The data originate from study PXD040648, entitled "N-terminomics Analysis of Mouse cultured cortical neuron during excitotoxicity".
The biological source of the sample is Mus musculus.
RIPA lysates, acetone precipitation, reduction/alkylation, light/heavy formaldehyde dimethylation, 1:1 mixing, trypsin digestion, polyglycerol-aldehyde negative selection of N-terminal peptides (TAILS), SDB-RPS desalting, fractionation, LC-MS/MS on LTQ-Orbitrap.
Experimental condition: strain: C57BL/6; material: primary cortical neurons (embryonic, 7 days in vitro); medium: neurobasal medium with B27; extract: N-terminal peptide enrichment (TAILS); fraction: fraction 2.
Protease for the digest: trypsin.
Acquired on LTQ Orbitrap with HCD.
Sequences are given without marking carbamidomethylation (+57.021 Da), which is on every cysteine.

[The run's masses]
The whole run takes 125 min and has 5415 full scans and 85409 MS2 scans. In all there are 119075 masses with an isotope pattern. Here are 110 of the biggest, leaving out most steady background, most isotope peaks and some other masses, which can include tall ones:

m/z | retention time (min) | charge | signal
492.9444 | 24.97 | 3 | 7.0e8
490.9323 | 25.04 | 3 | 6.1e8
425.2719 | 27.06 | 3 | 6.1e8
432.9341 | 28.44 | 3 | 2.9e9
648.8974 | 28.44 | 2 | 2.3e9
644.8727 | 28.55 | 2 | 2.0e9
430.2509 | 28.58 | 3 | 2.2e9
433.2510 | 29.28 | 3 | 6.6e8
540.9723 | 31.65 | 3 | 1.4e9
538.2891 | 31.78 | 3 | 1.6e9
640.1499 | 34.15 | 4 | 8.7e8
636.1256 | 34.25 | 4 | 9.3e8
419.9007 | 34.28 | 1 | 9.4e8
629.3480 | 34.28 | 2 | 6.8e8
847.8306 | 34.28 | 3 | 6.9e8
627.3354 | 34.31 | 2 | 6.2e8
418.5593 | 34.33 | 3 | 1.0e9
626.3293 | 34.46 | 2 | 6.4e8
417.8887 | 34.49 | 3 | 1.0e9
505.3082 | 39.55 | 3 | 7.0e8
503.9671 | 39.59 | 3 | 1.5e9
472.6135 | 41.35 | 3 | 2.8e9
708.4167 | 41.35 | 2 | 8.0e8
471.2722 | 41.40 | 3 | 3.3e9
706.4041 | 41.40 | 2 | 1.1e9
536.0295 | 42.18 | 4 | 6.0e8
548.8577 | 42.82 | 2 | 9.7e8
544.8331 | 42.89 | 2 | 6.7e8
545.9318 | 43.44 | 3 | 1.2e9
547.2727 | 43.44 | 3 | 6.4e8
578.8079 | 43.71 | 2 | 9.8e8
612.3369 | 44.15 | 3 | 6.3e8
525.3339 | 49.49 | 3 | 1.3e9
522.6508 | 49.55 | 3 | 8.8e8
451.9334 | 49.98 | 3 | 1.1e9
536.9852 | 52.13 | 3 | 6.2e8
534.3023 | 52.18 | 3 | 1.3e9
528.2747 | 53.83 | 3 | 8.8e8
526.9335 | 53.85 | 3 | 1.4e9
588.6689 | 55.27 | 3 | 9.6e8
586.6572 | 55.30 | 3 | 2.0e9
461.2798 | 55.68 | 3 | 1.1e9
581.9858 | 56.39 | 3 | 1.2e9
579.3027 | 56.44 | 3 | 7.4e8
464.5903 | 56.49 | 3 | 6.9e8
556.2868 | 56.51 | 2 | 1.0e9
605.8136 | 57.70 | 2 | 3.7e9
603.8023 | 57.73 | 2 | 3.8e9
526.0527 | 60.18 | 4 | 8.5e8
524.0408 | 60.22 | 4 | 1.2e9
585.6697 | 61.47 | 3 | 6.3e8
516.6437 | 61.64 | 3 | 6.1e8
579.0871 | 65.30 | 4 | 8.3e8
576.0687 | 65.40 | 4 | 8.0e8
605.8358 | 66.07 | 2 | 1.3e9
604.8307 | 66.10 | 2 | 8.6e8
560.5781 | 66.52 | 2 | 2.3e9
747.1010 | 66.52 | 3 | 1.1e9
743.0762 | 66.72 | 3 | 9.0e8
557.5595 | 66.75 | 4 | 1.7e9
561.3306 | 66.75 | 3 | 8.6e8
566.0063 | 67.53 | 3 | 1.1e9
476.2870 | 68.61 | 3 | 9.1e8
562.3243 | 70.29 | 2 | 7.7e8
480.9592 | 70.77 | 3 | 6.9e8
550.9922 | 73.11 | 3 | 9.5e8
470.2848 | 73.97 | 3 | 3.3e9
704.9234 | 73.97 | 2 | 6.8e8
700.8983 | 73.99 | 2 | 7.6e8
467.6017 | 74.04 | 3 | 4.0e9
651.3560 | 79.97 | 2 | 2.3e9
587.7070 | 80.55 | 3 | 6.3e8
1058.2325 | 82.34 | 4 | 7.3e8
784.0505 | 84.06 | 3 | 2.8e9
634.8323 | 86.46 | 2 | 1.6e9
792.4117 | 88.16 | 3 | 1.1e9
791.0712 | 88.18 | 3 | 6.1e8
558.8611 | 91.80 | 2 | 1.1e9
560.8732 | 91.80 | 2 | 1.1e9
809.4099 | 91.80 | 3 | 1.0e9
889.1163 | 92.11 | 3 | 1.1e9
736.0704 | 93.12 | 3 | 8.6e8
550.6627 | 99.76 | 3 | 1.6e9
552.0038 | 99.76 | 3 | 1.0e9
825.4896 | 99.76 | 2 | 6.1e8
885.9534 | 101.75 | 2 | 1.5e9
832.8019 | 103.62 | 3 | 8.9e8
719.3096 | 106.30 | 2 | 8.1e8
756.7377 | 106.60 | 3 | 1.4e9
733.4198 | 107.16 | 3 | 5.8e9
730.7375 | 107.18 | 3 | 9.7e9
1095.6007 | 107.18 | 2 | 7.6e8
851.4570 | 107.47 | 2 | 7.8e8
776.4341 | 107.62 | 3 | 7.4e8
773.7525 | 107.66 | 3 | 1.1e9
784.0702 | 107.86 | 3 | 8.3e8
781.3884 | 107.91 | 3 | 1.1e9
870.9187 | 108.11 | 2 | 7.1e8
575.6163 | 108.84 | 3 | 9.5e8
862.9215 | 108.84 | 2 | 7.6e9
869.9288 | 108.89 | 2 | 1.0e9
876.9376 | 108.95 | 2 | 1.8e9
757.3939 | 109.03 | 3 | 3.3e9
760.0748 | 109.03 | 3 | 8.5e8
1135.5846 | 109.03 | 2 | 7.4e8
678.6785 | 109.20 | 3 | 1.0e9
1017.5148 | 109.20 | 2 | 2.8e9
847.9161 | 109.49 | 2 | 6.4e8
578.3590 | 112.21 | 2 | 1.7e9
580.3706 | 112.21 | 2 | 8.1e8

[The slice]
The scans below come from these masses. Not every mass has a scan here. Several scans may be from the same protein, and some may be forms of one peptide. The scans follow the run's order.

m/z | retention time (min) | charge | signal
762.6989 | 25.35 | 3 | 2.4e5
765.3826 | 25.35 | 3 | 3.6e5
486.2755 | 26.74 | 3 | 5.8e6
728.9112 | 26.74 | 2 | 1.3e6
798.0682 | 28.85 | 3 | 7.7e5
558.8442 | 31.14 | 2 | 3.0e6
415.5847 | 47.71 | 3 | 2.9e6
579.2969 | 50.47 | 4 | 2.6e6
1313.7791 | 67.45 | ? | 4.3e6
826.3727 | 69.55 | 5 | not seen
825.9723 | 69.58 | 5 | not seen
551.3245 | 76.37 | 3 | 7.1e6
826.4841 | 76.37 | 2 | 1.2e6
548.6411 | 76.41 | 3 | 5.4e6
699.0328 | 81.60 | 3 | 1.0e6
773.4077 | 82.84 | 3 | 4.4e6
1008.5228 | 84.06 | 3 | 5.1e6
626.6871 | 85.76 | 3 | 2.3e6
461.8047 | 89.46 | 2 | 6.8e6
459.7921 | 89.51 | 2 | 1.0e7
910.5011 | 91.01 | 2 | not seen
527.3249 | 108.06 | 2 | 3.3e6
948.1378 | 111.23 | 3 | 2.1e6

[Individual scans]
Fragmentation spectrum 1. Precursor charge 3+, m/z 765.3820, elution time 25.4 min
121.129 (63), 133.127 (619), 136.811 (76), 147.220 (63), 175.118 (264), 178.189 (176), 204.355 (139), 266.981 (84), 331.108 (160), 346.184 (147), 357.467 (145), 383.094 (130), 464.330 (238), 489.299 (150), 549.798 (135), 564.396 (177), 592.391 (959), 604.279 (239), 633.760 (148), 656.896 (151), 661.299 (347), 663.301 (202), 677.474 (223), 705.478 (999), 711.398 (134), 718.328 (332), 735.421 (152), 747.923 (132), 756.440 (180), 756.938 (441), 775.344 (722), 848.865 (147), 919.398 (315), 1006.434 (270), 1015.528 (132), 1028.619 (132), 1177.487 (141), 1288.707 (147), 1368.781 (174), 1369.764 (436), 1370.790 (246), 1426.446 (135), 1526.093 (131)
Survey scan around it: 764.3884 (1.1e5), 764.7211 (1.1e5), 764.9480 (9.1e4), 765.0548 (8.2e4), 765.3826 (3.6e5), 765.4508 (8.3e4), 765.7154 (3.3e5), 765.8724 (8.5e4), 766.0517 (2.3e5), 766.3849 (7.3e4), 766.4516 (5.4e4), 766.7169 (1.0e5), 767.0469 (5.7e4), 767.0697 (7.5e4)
Ranking:
1. [Dimethyl:2H(4)]-AAEK[Dimethyl:2H(4)]QIPGGGSGGGGSGSGGGGGGSGGGR (uncertain, 40%)
Protein: Signal recognition particle subunit SRP68 (Srp68, Q8BMA6), if the peptide is right
Matched peaks: 175.118: y1; 346.184: y4; 464.330: b4; 489.299: internal AEK[Dimethyl:2H(4)]Q; 564.396: a5; 592.391: b5; 604.279: y8; 661.299: y9; 705.478: b6; 718.328: y10; 775.344: y11; 919.398: y13; 1006.434: y14; 1177.487: y17; 1288.707: b15

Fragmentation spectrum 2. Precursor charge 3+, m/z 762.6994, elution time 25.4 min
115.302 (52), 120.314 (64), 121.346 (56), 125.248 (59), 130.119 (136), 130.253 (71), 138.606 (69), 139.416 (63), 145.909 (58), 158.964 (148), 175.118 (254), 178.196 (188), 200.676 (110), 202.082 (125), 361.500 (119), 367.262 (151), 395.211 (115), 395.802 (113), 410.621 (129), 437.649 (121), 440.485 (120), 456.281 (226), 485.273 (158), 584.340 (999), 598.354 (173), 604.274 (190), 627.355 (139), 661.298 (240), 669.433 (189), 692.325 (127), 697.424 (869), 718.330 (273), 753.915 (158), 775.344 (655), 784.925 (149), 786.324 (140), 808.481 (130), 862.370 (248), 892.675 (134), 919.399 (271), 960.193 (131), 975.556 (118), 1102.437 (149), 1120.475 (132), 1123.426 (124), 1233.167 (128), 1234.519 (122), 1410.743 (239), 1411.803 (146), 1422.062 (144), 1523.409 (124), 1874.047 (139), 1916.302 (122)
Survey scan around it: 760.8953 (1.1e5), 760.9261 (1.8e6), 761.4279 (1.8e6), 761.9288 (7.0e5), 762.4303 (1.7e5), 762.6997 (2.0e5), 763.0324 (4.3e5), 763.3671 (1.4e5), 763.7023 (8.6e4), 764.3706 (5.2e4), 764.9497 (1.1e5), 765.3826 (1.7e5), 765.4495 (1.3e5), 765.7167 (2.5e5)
Ranking:
1. [Dimethyl]-AAEK[Dimethyl]QIPGGGSGGGGSGSGGGGGGSGGGR (uncertain, 40%)
Protein: Signal recognition particle subunit SRP68 (Srp68, Q8BMA6), if the peptide is right
Matched peaks: 175.118: y1; 202.082: internal GGS; 456.281: b4; 485.273: internal AEK[Dimethyl]Q; 584.340: b5; 604.274: y8; 661.298: y9; 669.433: a6; 697.424: b6; 718.330: y10; 775.344: y11; 786.324: y23-H2O++; 862.370: y12; 919.399: y13; 1120.475: y16; 1234.519: y18

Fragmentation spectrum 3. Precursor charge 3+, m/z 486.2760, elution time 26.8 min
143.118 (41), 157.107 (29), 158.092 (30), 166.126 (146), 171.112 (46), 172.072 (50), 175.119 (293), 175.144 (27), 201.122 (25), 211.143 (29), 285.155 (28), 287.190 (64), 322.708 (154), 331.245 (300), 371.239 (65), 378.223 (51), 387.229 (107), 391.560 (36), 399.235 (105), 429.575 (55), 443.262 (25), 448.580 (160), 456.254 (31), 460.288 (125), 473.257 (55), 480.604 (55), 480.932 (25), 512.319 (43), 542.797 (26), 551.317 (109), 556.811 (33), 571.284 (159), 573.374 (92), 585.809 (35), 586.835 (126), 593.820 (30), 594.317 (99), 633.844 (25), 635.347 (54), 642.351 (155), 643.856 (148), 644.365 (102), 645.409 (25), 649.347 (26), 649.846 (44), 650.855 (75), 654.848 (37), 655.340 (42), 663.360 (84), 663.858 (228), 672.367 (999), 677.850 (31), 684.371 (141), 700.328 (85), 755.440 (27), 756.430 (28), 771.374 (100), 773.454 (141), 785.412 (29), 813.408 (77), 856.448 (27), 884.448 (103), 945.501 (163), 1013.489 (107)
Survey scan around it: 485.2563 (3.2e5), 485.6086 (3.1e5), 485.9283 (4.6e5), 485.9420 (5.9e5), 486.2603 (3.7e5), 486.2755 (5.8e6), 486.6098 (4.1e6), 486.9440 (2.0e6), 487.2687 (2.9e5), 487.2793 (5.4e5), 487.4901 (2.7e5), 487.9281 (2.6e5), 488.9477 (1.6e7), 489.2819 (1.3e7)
Ranking:
1. IGNAK[Dimethyl]GDEALEK[Dimethyl]R (probable, 90%)
Protein: Phosphoserine aminotransferase (Psat1, Q99K85)
Matched peaks: 143.118: a2; 157.107: y1-H2O; 158.092: y1-NH3; 166.126: y2++; 171.112: b2; 172.072: internal GN; 175.119: y1; 285.155: b3; 287.190: y4++; 322.708: y5++; 331.245: y2; 378.223: y6-H2O++; 387.229: y6++; 391.560: y10+++; 399.235: internal GNAK[Dimethyl]; 429.575: y11+++; 443.262: y3-NH3; 448.580: y12+++; 460.288: y3; 473.257: y8++; 480.604: precursor-NH3+++; 512.319: b5; 551.317: y9++; 573.374: y4; 586.835: y10++; 635.347: y11-NH3++; 643.856: y11++; 663.360: y12-H2O++; 663.858: y12-NH3++; 672.367: y12++; 684.371: b7; 755.440: y6-H2O; 756.430: y6-NH3; 773.454: y6; 785.412: a8; 813.408: b8; 856.448: a9; 884.448: b9; 945.501: y8

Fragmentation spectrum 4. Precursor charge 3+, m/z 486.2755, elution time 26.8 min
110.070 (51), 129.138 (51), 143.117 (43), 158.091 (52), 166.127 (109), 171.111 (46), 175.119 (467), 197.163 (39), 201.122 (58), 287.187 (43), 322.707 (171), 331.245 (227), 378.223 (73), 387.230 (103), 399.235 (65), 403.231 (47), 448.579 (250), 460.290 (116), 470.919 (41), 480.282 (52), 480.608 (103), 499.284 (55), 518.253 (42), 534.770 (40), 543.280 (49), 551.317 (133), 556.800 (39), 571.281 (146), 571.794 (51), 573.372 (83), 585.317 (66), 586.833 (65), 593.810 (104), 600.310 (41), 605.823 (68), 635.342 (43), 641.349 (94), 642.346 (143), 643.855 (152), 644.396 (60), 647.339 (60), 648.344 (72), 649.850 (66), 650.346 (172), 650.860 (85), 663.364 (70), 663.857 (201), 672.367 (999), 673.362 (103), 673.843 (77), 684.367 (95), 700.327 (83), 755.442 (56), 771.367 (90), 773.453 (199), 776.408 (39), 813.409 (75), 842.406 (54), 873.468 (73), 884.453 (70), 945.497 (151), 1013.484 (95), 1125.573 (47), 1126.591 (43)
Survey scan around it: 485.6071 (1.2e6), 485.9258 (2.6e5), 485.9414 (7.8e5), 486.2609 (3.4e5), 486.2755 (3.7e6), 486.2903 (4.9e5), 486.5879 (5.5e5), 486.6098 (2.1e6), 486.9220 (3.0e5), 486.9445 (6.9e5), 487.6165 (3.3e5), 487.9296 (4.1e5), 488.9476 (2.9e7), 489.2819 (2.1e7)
Same precursor as scan 3 and at about the same time. Shared peaks include that scan's y6, y6++, y8, y9++, y10++, y11++, y12++ and y12+++.
Ranking:
1. IGNAK[Dimethyl]GDEALEK[Dimethyl]R (probable, 90%)
Protein: Phosphoserine aminotransferase (Psat1, Q99K85)
Matched peaks: 143.117: a2; 158.091: y1-NH3; 166.127: y2++; 171.111: b2; 175.119: y1; 287.187: y4++; 322.707: y5++; 331.245: y2; 378.223: y6-H2O++; 387.230: y6++; 399.235: internal GNAK[Dimethyl]; 448.579: y12+++; 460.290: y3; 480.608: precursor-NH3+++; 551.317: y9++; 573.372: y4; 586.833: y10++; 635.342: y11-NH3++; 643.855: y11++; 663.364: y12-H2O++; 663.857: y12-NH3++; 672.367: y12++; 684.367: b7; 755.442: y6-H2O; 773.453: y6; 813.409: b8; 884.453: b9; 945.497: y8; 1126.591: b11

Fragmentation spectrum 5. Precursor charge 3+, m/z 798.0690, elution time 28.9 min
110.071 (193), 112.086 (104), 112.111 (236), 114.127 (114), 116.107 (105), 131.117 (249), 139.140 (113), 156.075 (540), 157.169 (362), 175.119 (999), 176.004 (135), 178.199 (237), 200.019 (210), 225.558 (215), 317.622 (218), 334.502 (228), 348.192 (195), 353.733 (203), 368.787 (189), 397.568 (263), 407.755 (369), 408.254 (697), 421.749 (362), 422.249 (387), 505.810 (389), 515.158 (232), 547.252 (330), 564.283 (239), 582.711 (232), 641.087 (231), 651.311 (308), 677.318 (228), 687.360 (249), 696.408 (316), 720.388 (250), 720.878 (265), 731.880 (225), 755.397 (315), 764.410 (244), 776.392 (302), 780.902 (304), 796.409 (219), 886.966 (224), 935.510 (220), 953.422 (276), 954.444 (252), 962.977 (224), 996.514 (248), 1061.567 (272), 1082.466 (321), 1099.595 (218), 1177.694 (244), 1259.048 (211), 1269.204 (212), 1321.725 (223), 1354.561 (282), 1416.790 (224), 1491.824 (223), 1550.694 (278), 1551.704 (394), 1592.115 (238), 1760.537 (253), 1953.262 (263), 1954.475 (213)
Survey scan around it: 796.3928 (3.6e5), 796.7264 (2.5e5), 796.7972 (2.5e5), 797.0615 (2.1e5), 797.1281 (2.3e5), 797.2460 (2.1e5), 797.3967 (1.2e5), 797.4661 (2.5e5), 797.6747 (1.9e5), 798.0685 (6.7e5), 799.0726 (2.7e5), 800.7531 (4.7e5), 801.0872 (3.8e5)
Ranking:
1. LCK[Dimethyl]AQGK[Dimethyl]PVSGQESSQSPYER (outside chance, 35%)
Protein: Protein transport protein Sec31A (Sec31a, Q3UPL0), if the peptide is right
Matched peaks: 112.086: imm. R-NH3; 175.119: y1; 421.749: b7++; 422.249: b7++ 13C; 547.252: y4-NH3; 564.283: y4; 651.311: y5; 720.388: b13++; 755.397: b14-NH3++; 953.422: y8; 1082.466: y9; 1354.561: y12; 1550.694: y14; 1551.704: y14 13C

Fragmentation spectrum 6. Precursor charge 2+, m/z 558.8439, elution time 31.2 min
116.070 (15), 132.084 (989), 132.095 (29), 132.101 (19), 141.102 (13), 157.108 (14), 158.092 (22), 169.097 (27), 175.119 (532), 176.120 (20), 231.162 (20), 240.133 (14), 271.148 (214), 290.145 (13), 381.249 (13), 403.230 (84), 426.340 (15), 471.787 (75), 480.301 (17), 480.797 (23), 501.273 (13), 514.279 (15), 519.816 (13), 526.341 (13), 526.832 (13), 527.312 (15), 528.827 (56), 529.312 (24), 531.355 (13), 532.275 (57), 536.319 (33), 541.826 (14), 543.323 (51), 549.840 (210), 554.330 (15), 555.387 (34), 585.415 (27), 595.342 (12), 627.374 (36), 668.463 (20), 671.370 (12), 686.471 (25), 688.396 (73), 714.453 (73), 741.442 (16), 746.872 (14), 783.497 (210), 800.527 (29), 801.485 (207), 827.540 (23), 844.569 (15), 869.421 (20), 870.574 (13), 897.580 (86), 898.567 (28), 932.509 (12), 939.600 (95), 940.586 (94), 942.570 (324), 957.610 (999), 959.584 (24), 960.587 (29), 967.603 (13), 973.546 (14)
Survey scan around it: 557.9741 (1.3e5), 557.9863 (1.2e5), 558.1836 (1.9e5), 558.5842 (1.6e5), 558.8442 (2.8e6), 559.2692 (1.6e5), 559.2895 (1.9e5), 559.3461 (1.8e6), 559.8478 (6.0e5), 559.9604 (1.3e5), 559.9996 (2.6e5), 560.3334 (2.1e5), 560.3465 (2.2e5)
Ranking:
1. [Dimethyl]-MK[Dimethyl]LK[Dimethyl]EIDR (probable, 90%)
Protein: Protein transport protein Sec31A (Sec31a, Q3UPL0)
Matched peaks: 132.084: a1; 157.108: y1-H2O; 158.092: y1-NH3; 175.119: y1; 176.120: y1 13C; 290.145: y2; 403.230: y3; 471.787: b7++; 532.275: y4; 549.840: precursor-H2O++; 555.387: internal K[Dimethyl]LK[Dimethyl]E; 585.415: b4; 671.370: y5-NH3; 688.396: y5; 714.453: b5; 801.485: y6; 827.540: b6; 939.600: y7-H2O; 940.586: y7-NH3; 942.570: b7; 957.610: y7

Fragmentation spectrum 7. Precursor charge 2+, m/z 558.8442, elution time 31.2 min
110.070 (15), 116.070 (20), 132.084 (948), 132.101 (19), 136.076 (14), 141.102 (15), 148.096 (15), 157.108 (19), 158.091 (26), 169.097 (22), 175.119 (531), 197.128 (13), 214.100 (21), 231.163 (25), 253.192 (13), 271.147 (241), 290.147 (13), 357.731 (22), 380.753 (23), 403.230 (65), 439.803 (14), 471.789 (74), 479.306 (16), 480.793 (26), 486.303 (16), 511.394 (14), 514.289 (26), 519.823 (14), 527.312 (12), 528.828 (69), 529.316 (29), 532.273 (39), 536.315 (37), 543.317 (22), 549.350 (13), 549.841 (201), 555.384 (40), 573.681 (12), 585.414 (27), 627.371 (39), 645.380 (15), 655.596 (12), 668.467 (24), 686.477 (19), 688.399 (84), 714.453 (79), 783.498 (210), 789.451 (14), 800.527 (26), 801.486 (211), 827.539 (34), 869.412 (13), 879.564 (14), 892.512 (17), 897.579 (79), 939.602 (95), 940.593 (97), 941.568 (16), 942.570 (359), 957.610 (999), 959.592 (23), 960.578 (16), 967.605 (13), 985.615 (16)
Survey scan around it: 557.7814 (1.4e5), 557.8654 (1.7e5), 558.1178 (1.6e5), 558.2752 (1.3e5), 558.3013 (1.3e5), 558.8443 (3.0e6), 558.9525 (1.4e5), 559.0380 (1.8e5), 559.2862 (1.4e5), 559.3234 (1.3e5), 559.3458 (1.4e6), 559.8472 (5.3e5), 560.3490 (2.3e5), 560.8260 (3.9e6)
The same precursor as scan 6 and at about the same time. The peaks in common include scan 6's b7++, y1, y2, y3, y4, y5, y6 and y7.
Ranking:
1. [Dimethyl]-MK[Dimethyl]LK[Dimethyl]EIDR (probable, 90%)
Protein: Protein transport protein Sec31A (Sec31a, Q3UPL0)
Matched peaks: 132.084: a1; 157.108: y1-H2O; 158.091: y1-NH3; 175.119: y1; 290.147: y2; 357.731: b5++; 403.230: y3; 471.789: b7++; 479.306: y7++; 514.289: internal K[Dimethyl]EID; 532.273: y4; 549.841: precursor-H2O++; 555.384: internal K[Dimethyl]LK[Dimethyl]E; 585.414: b4; 688.399: y5; 714.453: b5; 801.486: y6; 827.539: b6; 939.602: y7-H2O; 940.593: y7-NH3; 942.570: b7; 957.610: y7

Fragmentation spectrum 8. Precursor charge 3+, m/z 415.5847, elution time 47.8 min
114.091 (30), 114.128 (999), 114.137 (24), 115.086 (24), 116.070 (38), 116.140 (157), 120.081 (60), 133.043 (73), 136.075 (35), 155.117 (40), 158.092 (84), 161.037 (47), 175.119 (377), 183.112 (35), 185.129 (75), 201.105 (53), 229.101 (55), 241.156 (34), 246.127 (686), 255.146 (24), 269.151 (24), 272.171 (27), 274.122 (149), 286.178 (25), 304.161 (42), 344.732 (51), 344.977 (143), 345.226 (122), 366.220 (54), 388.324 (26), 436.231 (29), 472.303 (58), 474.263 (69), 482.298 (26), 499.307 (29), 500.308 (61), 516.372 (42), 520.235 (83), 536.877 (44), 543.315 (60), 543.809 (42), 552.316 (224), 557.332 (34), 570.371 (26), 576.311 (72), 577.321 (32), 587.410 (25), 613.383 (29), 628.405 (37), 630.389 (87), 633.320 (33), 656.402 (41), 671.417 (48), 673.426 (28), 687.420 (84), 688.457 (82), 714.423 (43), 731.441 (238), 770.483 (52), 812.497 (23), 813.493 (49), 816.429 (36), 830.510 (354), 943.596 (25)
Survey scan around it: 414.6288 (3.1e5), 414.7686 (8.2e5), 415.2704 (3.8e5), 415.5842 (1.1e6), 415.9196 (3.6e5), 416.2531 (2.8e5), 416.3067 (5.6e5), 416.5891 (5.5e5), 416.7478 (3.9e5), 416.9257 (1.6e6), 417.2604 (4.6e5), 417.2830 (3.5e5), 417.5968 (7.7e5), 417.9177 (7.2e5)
Ranking:
1. [Dimethyl]-ICIVTK[Dimethyl]EGIR (probable, 90%)
Protein: Proteasome subunit beta type-1 (Psmb1, O09061)
Matched peaks: 114.128: a1; 133.043: imm. C(cam); 158.092: y1-NH3; 175.119: y1; 246.127: internal CI-CO; 274.122: internal CI; 286.178: internal K[Dimethyl]E; 345.226: y3; 366.220: y6++; 472.303: y8++; 474.263: y4; 543.315: y9-H2O++; 543.809: y9-NH3++; 552.316: y9++; 630.389: y5; 714.423: y6-NH3; 731.441: y6; 812.497: y7-H2O; 813.493: y7-NH3; 830.510: y7; 943.596: y8

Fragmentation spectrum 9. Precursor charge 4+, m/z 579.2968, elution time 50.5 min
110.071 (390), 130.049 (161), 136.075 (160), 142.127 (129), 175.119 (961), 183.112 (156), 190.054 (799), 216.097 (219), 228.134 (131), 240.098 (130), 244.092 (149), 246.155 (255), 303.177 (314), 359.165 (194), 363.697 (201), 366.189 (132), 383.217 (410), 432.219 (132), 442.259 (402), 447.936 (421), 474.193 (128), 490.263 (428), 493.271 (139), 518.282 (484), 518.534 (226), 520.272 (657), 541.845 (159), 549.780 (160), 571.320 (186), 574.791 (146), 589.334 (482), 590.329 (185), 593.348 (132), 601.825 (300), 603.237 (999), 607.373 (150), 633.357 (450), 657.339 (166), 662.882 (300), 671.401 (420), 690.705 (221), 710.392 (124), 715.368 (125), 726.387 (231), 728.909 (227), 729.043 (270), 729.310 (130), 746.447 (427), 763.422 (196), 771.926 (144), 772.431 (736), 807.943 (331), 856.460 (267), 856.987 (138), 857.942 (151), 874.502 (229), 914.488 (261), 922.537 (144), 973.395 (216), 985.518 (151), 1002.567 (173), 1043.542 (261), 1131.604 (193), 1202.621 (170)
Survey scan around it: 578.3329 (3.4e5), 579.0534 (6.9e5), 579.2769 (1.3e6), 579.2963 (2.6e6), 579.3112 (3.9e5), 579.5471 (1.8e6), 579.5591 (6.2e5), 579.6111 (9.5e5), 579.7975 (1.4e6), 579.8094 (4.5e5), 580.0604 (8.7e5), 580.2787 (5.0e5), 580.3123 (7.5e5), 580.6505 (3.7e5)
Ranking:
1. LNEQLTQKSSIDTEHVVSER isolated at M+1 (favoured, 65%)
Protein: A-kinase anchor protein 9 (Akap9, Q70FJ1), if the peptide is right
Matched peaks: 110.071: imm. H; 175.119: y1; 228.134: b2; 363.697: y6++; 490.263: y4; 571.320: y5-H2O; 574.791: precursor-NH3++++; 589.334: y5; 726.387: y6; 1043.542: y18++

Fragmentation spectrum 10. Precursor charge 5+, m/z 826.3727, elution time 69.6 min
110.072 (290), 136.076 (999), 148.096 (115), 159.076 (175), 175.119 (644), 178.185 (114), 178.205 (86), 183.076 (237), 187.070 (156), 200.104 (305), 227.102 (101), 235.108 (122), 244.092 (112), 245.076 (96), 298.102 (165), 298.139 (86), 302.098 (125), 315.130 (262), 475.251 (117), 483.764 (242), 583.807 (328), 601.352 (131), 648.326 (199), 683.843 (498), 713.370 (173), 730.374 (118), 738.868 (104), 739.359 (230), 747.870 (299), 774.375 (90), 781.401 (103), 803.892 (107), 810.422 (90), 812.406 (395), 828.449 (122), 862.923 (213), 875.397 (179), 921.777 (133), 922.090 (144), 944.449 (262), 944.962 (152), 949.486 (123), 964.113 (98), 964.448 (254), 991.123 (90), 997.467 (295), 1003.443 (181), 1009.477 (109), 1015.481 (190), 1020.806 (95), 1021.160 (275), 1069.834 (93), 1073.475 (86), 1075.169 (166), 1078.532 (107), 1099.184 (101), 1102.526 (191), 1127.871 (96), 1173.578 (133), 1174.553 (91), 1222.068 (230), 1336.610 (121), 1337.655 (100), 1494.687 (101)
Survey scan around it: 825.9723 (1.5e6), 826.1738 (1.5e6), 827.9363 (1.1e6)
Ranking:
1. AQDADDESAYAVQYRPEAEEYTEQAEAEHVEAAQRR isolated at M+2 (secure, 99%)
Protein: Amyloid-beta A4 precursor protein-binding family A member 1 (Apba1, B2RUJ5)
Matched peaks: 110.072: imm. H; 136.076: imm. Y; 159.076: internal SA; 175.119: y1; 183.076: b2-NH3; 187.070: internal DA; 200.104: b2; 227.102: internal PE; 235.108: internal AY; 244.092: internal QD; 245.076: internal DE; 298.102: b3-NH3; 298.139: internal PEA; 302.098: internal DAD; 315.130: b3; 475.251: y8-NH3++; 483.764: y8++; 583.807: y10++; 601.352: y5; 648.326: y11++; 683.843: y12++; 713.370: y6-NH3; 738.868: y13-H2O++; 739.359: y13-NH3++; 747.870: y13++; 803.892: y14-NH3++; 812.406: y14++; 862.923: y15++; 944.449: y16++; 949.486: y8-NH3; 964.113: y24+++; 964.448: y24+++ 13C; 1020.806: y26+++; 1073.475: y18++; 1075.169: y27+++; 1078.532: y9-NH3; 1127.871: y29+++; 1222.068: y21++

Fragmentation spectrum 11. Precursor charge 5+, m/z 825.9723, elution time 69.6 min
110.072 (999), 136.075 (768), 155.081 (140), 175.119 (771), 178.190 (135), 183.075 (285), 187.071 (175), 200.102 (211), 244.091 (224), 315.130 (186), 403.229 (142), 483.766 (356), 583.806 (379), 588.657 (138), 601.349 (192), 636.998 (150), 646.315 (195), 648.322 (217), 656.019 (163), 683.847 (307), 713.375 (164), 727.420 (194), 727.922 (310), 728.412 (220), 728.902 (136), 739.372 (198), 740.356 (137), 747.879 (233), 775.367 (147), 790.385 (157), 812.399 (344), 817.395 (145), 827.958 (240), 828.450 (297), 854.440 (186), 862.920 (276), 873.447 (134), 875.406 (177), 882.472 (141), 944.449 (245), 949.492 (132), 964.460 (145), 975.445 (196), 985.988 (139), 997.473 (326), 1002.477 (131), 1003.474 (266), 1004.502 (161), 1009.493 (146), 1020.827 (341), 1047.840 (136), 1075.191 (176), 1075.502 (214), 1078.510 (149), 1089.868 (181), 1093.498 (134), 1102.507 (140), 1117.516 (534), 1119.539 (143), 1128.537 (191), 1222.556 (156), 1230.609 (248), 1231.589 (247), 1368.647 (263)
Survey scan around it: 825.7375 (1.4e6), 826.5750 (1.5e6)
Ranking:
1. AQDADDESAYAVQYRPEAEEYTEQAEAEHVEAAQRR (probable, 90%)
Protein: Amyloid-beta A4 precursor protein-binding family A member 1 (Apba1, B2RUJ5)
Matched peaks: 110.072: imm. H; 136.075: imm. Y; 175.119: y1; 183.075: b2-NH3; 187.071: internal DA; 200.102: b2; 244.091: internal QD; 315.130: b3; 483.766: y8++; 583.806: y10++; 601.349: y5; 648.322: y11++; 683.847: y12++; 713.375: y6-NH3; 739.372: y13-NH3++; 747.879: y13++; 812.399: y14++; 862.920: y15++; 944.449: y16++; 949.492: y8-NH3; 1020.827: y26+++; 1075.191: y27+++

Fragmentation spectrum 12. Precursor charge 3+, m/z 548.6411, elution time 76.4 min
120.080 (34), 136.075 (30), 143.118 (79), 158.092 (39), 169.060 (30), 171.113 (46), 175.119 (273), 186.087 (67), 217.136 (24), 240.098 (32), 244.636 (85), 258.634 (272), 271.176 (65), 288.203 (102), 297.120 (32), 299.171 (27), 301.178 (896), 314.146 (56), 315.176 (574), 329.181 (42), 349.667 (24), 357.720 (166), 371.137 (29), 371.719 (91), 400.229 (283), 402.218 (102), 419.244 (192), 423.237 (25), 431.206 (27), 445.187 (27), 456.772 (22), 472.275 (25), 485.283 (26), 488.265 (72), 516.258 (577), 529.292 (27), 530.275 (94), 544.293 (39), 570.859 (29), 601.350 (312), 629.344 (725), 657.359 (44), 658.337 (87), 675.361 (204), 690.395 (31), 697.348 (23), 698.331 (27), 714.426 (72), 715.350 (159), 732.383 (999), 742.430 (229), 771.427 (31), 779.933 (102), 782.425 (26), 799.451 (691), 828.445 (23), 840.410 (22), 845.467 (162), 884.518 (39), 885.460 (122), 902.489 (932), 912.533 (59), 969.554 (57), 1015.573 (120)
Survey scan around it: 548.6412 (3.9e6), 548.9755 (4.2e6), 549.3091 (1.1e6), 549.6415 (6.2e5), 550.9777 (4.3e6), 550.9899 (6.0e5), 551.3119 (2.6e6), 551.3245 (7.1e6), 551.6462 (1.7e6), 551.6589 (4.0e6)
Ranking:
1. [Dimethyl]-GCK[Dimethyl]NLLGLGQQMLR (probable, 90%)
Protein: High affinity cationic amino acid transporter 1 (Slc7a1, Q09143)
Matched peaks: 143.118: internal LG-CO; 158.092: y1-NH3; 171.113: internal LG; 175.119: y1; 186.087: internal GQ; 258.634: b4++; 271.176: y2-NH3; 288.203: y2; 299.171: internal LGQ; 314.146: internal GQQ; 315.176: b5++; 371.719: b6++; 400.229: b7++; 402.218: b3; 419.244: y3; 423.237: y7++; 431.206: internal CK[Dimethyl]N; 445.187: internal GQQM; 456.772: b8++; 485.283: b9++; 488.265: a4; 516.258: b4; 529.292: y4-H2O; 530.275: y4-NH3; 544.293: internal CK[Dimethyl]NL; 601.350: a5; 629.344: b5; 658.337: y5-NH3; 675.361: y5; 715.350: y6-NH3; 732.383: y6; 742.430: b6; 779.933: y13++; 782.425: b7-NH3; 799.451: b7; 828.445: y7-NH3; 845.467: y7; 885.460: y8-NH3; 902.489: y8; 912.533: b8; 969.554: b9; 1015.573: y9

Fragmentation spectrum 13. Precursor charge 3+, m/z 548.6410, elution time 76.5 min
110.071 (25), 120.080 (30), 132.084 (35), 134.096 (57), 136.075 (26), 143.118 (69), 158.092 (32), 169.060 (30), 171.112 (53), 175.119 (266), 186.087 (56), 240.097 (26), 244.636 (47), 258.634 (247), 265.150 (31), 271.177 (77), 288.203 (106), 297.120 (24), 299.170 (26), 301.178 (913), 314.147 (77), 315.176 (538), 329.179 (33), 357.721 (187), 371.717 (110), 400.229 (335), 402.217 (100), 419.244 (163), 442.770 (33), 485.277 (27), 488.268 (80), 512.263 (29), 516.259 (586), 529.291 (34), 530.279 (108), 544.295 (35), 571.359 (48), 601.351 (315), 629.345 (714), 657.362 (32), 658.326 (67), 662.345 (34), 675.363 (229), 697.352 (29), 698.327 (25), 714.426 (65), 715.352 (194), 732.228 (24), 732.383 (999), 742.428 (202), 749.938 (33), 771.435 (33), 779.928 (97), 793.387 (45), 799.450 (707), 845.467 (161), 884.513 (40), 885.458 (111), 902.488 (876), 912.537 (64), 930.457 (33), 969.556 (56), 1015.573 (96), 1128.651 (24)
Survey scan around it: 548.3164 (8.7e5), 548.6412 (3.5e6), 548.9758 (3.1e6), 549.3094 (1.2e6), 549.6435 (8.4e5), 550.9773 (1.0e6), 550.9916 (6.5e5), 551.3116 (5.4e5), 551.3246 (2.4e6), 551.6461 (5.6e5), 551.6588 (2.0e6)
Same precursor as scan 12 and at about the same time. Shared peaks include scan 12's y2, y3, y5, y6, y7, y8, y9 and y13++.
Ranking:
1. [Dimethyl]-GCK[Dimethyl]NLLGLGQQMLR (probable, 90%)
Protein: High affinity cationic amino acid transporter 1 (Slc7a1, Q09143)
Matched peaks: 143.118: internal LG-CO; 158.092: y1-NH3; 171.112: internal LG; 175.119: y1; 186.087: internal GQ; 258.634: b4++; 271.177: y2-NH3; 288.203: y2; 299.170: internal LGQ; 314.147: internal GQQ; 315.176: b5++; 371.717: b6++; 400.229: b7++; 402.217: b3; 419.244: y3; 485.277: b9++; 488.268: a4; 516.259: b4; 529.291: y4-H2O; 530.279: y4-NH3; 544.295: internal CK[Dimethyl]NL; 601.351: a5; 629.345: b5; 675.363: y5; 715.352: y6-NH3; 732.383: y6; 742.428: b6; 779.928: y13++; 799.450: b7; 845.467: y7; 885.458: y8-NH3; 902.488: y8; 912.537: b8; 969.556: b9; 1015.573: y9; 1128.651: y10

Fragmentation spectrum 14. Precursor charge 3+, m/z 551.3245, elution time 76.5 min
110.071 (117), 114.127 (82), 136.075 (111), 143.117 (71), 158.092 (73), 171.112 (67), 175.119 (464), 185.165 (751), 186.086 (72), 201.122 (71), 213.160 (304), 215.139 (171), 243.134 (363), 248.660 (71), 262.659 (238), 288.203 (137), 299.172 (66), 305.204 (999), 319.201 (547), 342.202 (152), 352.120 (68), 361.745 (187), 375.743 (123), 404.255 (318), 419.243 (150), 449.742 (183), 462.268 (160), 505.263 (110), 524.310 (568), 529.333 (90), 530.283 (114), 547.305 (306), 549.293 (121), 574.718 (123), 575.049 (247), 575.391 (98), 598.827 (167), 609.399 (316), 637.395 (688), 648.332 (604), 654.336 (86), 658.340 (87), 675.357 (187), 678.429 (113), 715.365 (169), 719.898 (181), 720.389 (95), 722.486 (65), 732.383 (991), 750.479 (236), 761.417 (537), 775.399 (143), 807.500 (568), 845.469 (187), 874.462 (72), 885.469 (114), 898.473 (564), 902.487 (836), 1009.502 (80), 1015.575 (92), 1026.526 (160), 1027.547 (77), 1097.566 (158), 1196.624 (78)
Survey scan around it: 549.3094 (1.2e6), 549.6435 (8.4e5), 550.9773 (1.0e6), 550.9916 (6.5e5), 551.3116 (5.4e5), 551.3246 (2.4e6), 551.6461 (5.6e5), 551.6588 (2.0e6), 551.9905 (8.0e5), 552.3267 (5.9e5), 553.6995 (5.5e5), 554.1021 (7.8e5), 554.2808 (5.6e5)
Relative to scan 12, the neutral mass is about 8.05 Da heavier. Shared peaks include scan 12's y1, y2, y3, y5, y6, y7, y8 and y9. Moved by the same mass, divided by the ion's charge: that scan's b4 to 524.310, b4++ to 262.659, b5 to 637.395, b5++ to 319.201, b6 to 750.479.
Ranking:
1. [Dimethyl:2H(4)]-GCK[Dimethyl:2H(4)]NLLGLGQQMLR (probable, 90%)
Protein: High affinity cationic amino acid transporter 1 (Slc7a1, Q09143)
Matched peaks: 143.117: internal LG-CO; 158.092: y1-NH3; 171.112: internal LG; 175.119: y1; 186.086: internal GQ; 262.659: b4++; 288.203: y2; 299.172: internal LGQ; 319.201: b5++; 375.743: b6++; 404.255: b7++; 419.243: y3; 524.310: b4; 547.305: y4; 609.399: a5; 637.395: b5; 658.340: y5-NH3; 675.357: y5; 722.486: a6; 732.383: y6; 750.479: b6; 807.500: b7; 845.469: y7; 885.469: y8-NH3; 902.487: y8; 1015.575: y9

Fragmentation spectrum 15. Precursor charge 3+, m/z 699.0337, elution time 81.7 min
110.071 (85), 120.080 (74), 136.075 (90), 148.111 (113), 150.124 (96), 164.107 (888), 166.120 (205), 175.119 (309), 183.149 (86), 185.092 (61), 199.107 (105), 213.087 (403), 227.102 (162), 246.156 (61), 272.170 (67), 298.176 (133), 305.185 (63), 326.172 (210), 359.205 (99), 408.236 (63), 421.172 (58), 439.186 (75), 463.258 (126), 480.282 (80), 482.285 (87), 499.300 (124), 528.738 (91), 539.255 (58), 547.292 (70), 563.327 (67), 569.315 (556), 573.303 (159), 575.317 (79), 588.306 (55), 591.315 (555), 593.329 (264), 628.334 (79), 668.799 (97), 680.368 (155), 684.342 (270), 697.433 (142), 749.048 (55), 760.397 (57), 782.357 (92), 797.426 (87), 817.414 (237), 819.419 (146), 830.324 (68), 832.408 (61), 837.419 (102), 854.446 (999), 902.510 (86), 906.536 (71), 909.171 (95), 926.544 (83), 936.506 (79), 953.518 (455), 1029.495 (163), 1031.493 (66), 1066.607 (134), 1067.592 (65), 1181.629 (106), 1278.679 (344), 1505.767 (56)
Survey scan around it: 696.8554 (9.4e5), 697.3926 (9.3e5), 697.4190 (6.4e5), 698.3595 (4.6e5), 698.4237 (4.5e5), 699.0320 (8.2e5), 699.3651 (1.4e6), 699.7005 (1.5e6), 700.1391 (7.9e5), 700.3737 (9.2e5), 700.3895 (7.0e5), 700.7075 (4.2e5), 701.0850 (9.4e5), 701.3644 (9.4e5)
Ranking:
1. [Dimethyl]-YLGTQPEPDIVGLDSGHIR (probable, 90%)
Protein: Thiosulfate sulfurtransferase (Tst, P52196)
Matched peaks: 110.071: imm. H; 136.075: imm. Y; 164.107: a1; 175.119: y1; 185.092: internal PD-CO; 199.107: internal PE-CO; 213.087: internal PD; 227.102: internal PE; 305.185: b2; 326.172: internal PDI; 408.236: y3-NH3; 439.186: internal PEPD; 463.258: b4; 482.285: y4; 569.315: y5; 573.303: b5-H2O; 591.315: b5; 684.342: y6; 797.426: y7; 817.414: b7; 837.419: y8-NH3; 854.446: y8; 953.518: y9; 1029.495: b9; 1066.607: y10; 1181.629: y11; 1278.679: y12

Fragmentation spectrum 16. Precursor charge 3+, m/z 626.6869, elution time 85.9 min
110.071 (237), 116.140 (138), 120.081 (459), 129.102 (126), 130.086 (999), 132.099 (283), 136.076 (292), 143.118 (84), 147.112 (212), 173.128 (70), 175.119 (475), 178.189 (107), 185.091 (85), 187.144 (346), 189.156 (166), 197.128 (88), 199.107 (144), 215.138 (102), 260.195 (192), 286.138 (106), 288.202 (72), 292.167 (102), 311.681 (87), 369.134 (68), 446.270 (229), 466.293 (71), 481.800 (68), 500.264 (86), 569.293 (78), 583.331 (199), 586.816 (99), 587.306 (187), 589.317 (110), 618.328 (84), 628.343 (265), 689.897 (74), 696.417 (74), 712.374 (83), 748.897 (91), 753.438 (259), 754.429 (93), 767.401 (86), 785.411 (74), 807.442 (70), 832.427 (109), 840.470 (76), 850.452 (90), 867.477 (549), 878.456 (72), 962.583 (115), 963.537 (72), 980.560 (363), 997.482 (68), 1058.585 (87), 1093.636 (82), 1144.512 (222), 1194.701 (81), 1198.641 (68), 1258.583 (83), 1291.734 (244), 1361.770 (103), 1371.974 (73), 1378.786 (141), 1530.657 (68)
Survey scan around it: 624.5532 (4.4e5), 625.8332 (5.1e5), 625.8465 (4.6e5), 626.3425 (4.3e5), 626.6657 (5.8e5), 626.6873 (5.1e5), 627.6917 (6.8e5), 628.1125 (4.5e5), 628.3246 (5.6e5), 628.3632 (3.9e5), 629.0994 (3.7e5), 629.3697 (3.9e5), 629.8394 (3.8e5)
Ranking:
1. [Dimethyl]-EQTLSPTIINGLHSIAR (probable, 90%)
Protein: Protein transport protein Sec31A (Sec31a, Q3UPL0)
Matched peaks: 110.071: imm. H; 130.086: a1; 175.119: y1; 185.091: internal SP; 187.144: internal TL-CO; 197.128: internal TL-H2O; 199.107: internal PT; 215.138: internal TL; 286.138: b2; 292.167: y5++; 446.270: y4; 500.264: b4; 569.293: b5-H2O; 583.331: y5; 587.306: b5; 689.897: y13++; 696.417: y6; 753.438: y7; 767.401: b7-H2O; 785.411: b7; 850.452: y8-NH3; 867.477: y8; 963.537: y9-NH3; 980.560: y9; 1093.636: y10; 1194.701: y11; 1291.734: y12; 1361.770: y13-NH3; 1378.786: y13

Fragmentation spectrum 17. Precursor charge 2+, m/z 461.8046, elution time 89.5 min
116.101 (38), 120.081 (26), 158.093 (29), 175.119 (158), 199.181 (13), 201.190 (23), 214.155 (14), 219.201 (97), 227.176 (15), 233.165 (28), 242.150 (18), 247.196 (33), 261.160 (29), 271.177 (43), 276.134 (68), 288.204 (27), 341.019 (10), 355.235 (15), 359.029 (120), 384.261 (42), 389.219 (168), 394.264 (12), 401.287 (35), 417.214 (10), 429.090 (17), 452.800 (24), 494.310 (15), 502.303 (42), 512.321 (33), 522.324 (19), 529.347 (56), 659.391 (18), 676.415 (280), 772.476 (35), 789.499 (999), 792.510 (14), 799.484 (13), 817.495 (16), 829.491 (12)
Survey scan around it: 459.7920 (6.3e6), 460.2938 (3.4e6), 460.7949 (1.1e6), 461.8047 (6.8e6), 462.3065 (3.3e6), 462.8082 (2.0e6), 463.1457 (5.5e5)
Ranking:
1. [Dimethyl:2H(4)]-TLFQLLR (probable, 90%)
Protein: NADH dehydrogenase [ubiquinone] 1 beta subcomplex subunit 1 (Ndufb1, P0DN34)
Matched peaks: 120.081: imm. F; 158.093: y1-NH3; 175.119: y1; 199.181: internal LL-CO; 214.155: internal QL-CO; 219.201: a2; 227.176: internal LL; 233.165: internal LF-CO; 242.150: internal QL; 247.196: b2; 261.160: internal LF; 271.177: y2-NH3; 276.134: internal FQ; 288.204: y2; 355.235: internal QLL; 384.261: y3-NH3; 389.219: internal LFQ; 394.264: b3; 401.287: y3; 452.800: precursor-H2O++; 502.303: internal LFQL; 512.321: y4-NH3; 522.324: b4; 529.347: y4; 659.391: y5-NH3; 676.415: y5; 772.476: y6-NH3; 789.499: y6

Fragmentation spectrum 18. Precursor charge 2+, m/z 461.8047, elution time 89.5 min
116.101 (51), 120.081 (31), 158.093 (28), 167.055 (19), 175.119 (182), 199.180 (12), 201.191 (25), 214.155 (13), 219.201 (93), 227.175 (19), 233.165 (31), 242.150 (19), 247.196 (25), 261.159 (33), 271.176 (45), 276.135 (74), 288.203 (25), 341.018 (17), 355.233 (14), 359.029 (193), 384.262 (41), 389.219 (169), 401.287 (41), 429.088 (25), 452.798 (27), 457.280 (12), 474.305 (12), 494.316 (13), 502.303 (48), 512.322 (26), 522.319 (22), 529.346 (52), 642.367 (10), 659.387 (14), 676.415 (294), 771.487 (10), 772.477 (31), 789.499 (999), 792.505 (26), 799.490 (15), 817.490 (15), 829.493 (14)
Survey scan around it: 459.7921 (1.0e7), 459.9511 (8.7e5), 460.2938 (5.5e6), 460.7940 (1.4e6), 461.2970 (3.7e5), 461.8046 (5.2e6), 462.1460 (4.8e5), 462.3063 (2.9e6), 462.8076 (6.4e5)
The same precursor as scan 17 and at about the same time. Shared peaks include scan 17's b2, b4, y1, y2, y3, y4, y5 and y6.
Ranking:
1. [Dimethyl:2H(4)]-TLFQLLR (probable, 90%)
Protein: NADH dehydrogenase [ubiquinone] 1 beta subcomplex subunit 1 (Ndufb1, P0DN34)
Matched peaks: 120.081: imm. F; 158.093: y1-NH3; 175.119: y1; 199.180: internal LL-CO; 214.155: internal QL-CO; 219.201: a2; 227.175: internal LL; 233.165: internal LF-CO; 242.150: internal QL; 247.196: b2; 261.159: internal LF; 271.176: y2-NH3; 276.135: internal FQ; 288.203: y2; 355.233: internal QLL; 384.262: y3-NH3; 389.219: internal LFQ; 401.287: y3; 452.798: precursor-H2O++; 502.303: internal LFQL; 512.322: y4-NH3; 522.319: b4; 529.346: y4; 659.387: y5-NH3; 676.415: y5; 772.477: y6-NH3; 789.499: y6

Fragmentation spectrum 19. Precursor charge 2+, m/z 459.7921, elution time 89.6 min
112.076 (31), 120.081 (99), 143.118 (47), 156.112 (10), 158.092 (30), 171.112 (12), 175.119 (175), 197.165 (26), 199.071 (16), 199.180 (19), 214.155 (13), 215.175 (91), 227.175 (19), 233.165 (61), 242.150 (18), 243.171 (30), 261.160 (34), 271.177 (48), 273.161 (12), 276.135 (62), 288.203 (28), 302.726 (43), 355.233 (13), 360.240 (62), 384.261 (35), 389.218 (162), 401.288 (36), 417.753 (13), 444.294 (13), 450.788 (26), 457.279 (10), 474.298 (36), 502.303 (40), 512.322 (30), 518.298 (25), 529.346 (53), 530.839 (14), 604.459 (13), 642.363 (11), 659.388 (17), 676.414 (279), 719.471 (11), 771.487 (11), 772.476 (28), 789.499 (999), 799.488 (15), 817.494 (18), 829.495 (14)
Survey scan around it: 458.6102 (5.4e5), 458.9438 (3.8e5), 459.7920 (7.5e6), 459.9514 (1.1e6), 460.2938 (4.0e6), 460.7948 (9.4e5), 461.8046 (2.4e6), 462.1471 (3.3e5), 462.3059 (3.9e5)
Against scan 17, the neutral mass is about 4.02 Da lighter. The peaks in common include scan 17's y1, y2, y3, y4, y5 and y6. Moved by the same mass: scan 17's b2 to 243.171, b4 to 518.298.
Ranking:
1. [Dimethyl]-TLFQLLR (probable, 90%)
Protein: NADH dehydrogenase [ubiquinone] 1 beta subcomplex subunit 1 (Ndufb1, P0DN34)
Matched peaks: 120.081: imm. F; 158.092: y1-NH3; 175.119: y1; 199.180: internal LL-CO; 214.155: internal QL-CO; 215.175: a2; 227.175: internal LL; 233.165: internal LF-CO; 242.150: internal QL; 243.171: b2; 261.160: internal LF; 271.177: y2-NH3; 276.135: internal FQ; 288.203: y2; 355.233: internal QLL; 384.261: y3-NH3; 389.218: internal LFQ; 401.288: y3; 450.788: precursor-H2O++; 502.303: internal LFQL; 512.322: y4-NH3; 518.298: b4; 529.346: y4; 659.388: y5-NH3; 676.414: y5; 772.476: y6-NH3; 789.499: y6

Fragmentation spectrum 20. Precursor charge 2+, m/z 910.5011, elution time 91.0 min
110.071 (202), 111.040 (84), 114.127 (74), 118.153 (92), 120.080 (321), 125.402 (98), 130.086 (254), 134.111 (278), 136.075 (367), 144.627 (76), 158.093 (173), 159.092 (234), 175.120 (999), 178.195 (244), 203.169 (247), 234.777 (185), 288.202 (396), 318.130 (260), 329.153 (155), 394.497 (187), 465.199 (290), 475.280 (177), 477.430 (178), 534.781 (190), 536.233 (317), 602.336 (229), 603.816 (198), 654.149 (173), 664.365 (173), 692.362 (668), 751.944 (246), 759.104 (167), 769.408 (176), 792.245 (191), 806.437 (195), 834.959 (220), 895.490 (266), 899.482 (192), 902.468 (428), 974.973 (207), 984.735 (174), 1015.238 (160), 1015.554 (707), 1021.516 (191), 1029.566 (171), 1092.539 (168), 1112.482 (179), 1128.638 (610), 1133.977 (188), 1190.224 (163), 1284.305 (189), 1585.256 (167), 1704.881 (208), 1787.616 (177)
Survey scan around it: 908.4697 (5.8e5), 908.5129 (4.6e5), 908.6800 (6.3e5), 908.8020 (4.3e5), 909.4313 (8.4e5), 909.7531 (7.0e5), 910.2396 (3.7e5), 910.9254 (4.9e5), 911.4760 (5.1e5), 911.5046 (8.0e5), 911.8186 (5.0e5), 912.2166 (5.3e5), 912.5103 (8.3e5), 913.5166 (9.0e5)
Ranking:
1. [Dimethyl]-SSDFAK[Dimethyl]IIGNTENLVR (uncertain, 40%)
Protein: Phosphoserine aminotransferase (Psat1, Q99K85), if the peptide is right
Matched peaks: 120.080: imm. F; 158.093: y1-NH3; 175.120: y1; 318.130: b3; 465.199: b4; 536.233: b5; 664.365: a6; 692.362: b6; 751.944: y13++; 902.468: y8; 1015.554: y9; 1128.638: y10

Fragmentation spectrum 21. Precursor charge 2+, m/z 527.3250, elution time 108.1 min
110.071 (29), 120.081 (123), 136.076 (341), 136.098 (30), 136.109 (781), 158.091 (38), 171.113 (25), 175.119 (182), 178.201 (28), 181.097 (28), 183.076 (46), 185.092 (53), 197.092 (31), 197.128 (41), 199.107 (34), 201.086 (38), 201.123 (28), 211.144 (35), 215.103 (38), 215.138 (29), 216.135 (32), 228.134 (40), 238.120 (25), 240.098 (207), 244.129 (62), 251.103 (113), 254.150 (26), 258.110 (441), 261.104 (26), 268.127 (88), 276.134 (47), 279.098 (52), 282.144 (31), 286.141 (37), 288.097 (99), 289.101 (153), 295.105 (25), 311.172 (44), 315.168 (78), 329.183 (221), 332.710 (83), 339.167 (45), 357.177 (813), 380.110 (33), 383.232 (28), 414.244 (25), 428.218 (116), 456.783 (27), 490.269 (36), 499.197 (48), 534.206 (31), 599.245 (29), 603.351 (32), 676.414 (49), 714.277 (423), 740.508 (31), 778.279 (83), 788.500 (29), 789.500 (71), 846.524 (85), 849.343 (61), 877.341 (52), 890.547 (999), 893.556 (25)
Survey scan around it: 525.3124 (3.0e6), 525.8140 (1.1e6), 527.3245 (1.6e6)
Relative to scan 18, this peptide measures about 131.04 Da heavier. Recurring here: scan 18's y1, y5 and y6.
Ranking:
1. [Dimethyl:2H(4)]-MTLFQLLR (probable, 90%)
Protein: NADH dehydrogenase [ubiquinone] 1 beta subcomplex subunit 1 (Ndufb1, P0DN34)
Matched peaks: 120.081: imm. F; 136.109: a1; 158.091: y1-NH3; 175.119: y1; 490.269: internal TLFQ; 676.414: y5; 789.500: y6; 890.547: y7

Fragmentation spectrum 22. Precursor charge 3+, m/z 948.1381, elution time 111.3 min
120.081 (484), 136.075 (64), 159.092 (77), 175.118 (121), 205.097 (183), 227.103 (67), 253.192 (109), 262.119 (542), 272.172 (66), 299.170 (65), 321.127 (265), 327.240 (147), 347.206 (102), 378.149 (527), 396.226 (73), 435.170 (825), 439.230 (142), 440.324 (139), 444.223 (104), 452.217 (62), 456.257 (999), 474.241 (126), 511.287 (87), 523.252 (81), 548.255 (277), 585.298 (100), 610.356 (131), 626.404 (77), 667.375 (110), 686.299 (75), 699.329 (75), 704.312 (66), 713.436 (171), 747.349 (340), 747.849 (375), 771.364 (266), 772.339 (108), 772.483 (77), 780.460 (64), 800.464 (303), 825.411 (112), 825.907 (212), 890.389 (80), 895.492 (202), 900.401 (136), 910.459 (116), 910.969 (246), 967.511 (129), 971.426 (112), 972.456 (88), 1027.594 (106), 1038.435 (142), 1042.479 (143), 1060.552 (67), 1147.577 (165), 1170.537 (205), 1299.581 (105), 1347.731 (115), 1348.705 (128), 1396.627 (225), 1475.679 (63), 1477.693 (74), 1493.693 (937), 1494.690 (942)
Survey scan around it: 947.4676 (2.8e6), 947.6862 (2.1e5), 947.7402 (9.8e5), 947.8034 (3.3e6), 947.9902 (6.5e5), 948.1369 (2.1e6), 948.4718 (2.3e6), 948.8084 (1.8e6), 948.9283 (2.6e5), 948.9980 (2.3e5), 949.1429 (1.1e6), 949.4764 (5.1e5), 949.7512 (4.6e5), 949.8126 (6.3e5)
Ranking:
1. [Dimethyl]-M[Oxidation]FGGLSSWLGLK[Dimethyl]PPEGAAAEGEEPPSR (probable, 90%)
Protein: Synapse-associated protein 1 (Syap1, Q9D5V6)
Matched peaks: 120.081: imm. F; 159.092: imm. W; 175.118: y1; 262.119: internal FGG; 327.240: internal GLK[Dimethyl]; 439.230: y4-NH3; 440.324: internal LGLK[Dimethyl]; 444.223: internal SWLG; 452.217: internal PPEGA; 456.257: y4; 523.252: internal PPEGAA; 548.255: y11-H2O++; 585.298: y5; 747.349: y15++; 747.849: y15++ 13C; 771.364: y7; 825.411: y16++; 825.907: y16++ 13C; 900.401: y8; 910.459: y18++; 971.426: y9; 1042.479: y10; 1170.537: y12; 1299.581: y13; 1396.627: y14; 1475.679: y15-H2O; 1493.693: y15; 1494.690: y15 13C

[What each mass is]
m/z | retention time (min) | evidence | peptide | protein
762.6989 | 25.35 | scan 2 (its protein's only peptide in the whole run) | [Dimethyl]-AAEK[Dimethyl]QIPGGGSGGGGSGSGGGGGGSGGGR (only a guess) | Srp68, if the peptide is right (rests on one peptide)
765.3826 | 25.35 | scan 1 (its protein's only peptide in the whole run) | [Dimethyl:2H(4)]-AAEK[Dimethyl:2H(4)]QIPGGGSGGGGSGSGGGGGGSGGGR (only a guess) | Srp68, if the peptide is right (rests on one peptide)
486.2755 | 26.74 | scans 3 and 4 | IGNAK[Dimethyl]GDEALEK[Dimethyl]R | Psat1
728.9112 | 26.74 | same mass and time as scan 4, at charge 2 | IGNAK[Dimethyl]GDEALEK[Dimethyl]R | Psat1
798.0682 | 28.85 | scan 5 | LCK[Dimethyl]AQGK[Dimethyl]PVSGQESSQSPYER (only a guess) | Sec31a, if the peptide is right
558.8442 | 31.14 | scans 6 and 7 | [Dimethyl]-MK[Dimethyl]LK[Dimethyl]EIDR | Sec31a
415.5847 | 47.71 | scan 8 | [Dimethyl]-ICIVTK[Dimethyl]EGIR | Psmb1
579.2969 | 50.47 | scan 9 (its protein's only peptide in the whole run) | LNEQLTQKSSIDTEHVVSER isolated at M+1 (uncertain) | Akap9, if the peptide is right (rests on one peptide)
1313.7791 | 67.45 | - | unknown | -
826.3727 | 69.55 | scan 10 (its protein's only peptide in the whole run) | AQDADDESAYAVQYRPEAEEYTEQAEAEHVEAAQRR isolated at M+2 | Apba1 (rests on one peptide)
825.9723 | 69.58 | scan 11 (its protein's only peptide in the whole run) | AQDADDESAYAVQYRPEAEEYTEQAEAEHVEAAQRR | Apba1 (rests on one peptide)
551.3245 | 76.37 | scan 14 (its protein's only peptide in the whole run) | [Dimethyl:2H(4)]-GCK[Dimethyl:2H(4)]NLLGLGQQMLR | Slc7a1 (rests on one peptide)
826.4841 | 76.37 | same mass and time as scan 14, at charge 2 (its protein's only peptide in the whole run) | [Dimethyl:2H(4)]-GCK[Dimethyl:2H(4)]NLLGLGQQMLR | Slc7a1 (rests on one peptide)
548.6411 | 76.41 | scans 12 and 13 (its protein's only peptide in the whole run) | [Dimethyl]-GCK[Dimethyl]NLLGLGQQMLR | Slc7a1 (rests on one peptide)
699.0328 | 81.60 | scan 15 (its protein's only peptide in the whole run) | [Dimethyl]-YLGTQPEPDIVGLDSGHIR | Tst (rests on one peptide)
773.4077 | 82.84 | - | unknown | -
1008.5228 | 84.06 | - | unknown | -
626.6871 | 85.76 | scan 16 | [Dimethyl]-EQTLSPTIINGLHSIAR | Sec31a
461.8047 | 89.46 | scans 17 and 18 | [Dimethyl:2H(4)]-TLFQLLR | Ndufb1
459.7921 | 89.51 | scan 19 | [Dimethyl]-TLFQLLR | Ndufb1
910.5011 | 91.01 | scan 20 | [Dimethyl]-SSDFAK[Dimethyl]IIGNTENLVR (only a guess) | Psat1, if the peptide is right
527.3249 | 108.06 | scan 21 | [Dimethyl:2H(4)]-MTLFQLLR | Ndufb1
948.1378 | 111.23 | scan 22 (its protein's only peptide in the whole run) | [Dimethyl]-M[Oxidation]FGGLSSWLGLK[Dimethyl]PPEGAAAEGEEPPSR | Syap1 (rests on one peptide)

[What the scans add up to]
- Scans 6, 7 and 16: 2 peptides of Protein transport protein Sec31A (Sec31a, Q3UPL0). These scans cover residues 1-8 and 1169-1185 of its 1230 residues. Scan 5 may belong here too.
- Scans 17, 18, 19 and 21: 2 peptides of NADH dehydrogenase [ubiquinone] 1 beta subcomplex subunit 1 (Ndufb1, P0DN34). These scans cover residues 1-8 of its 57 residues.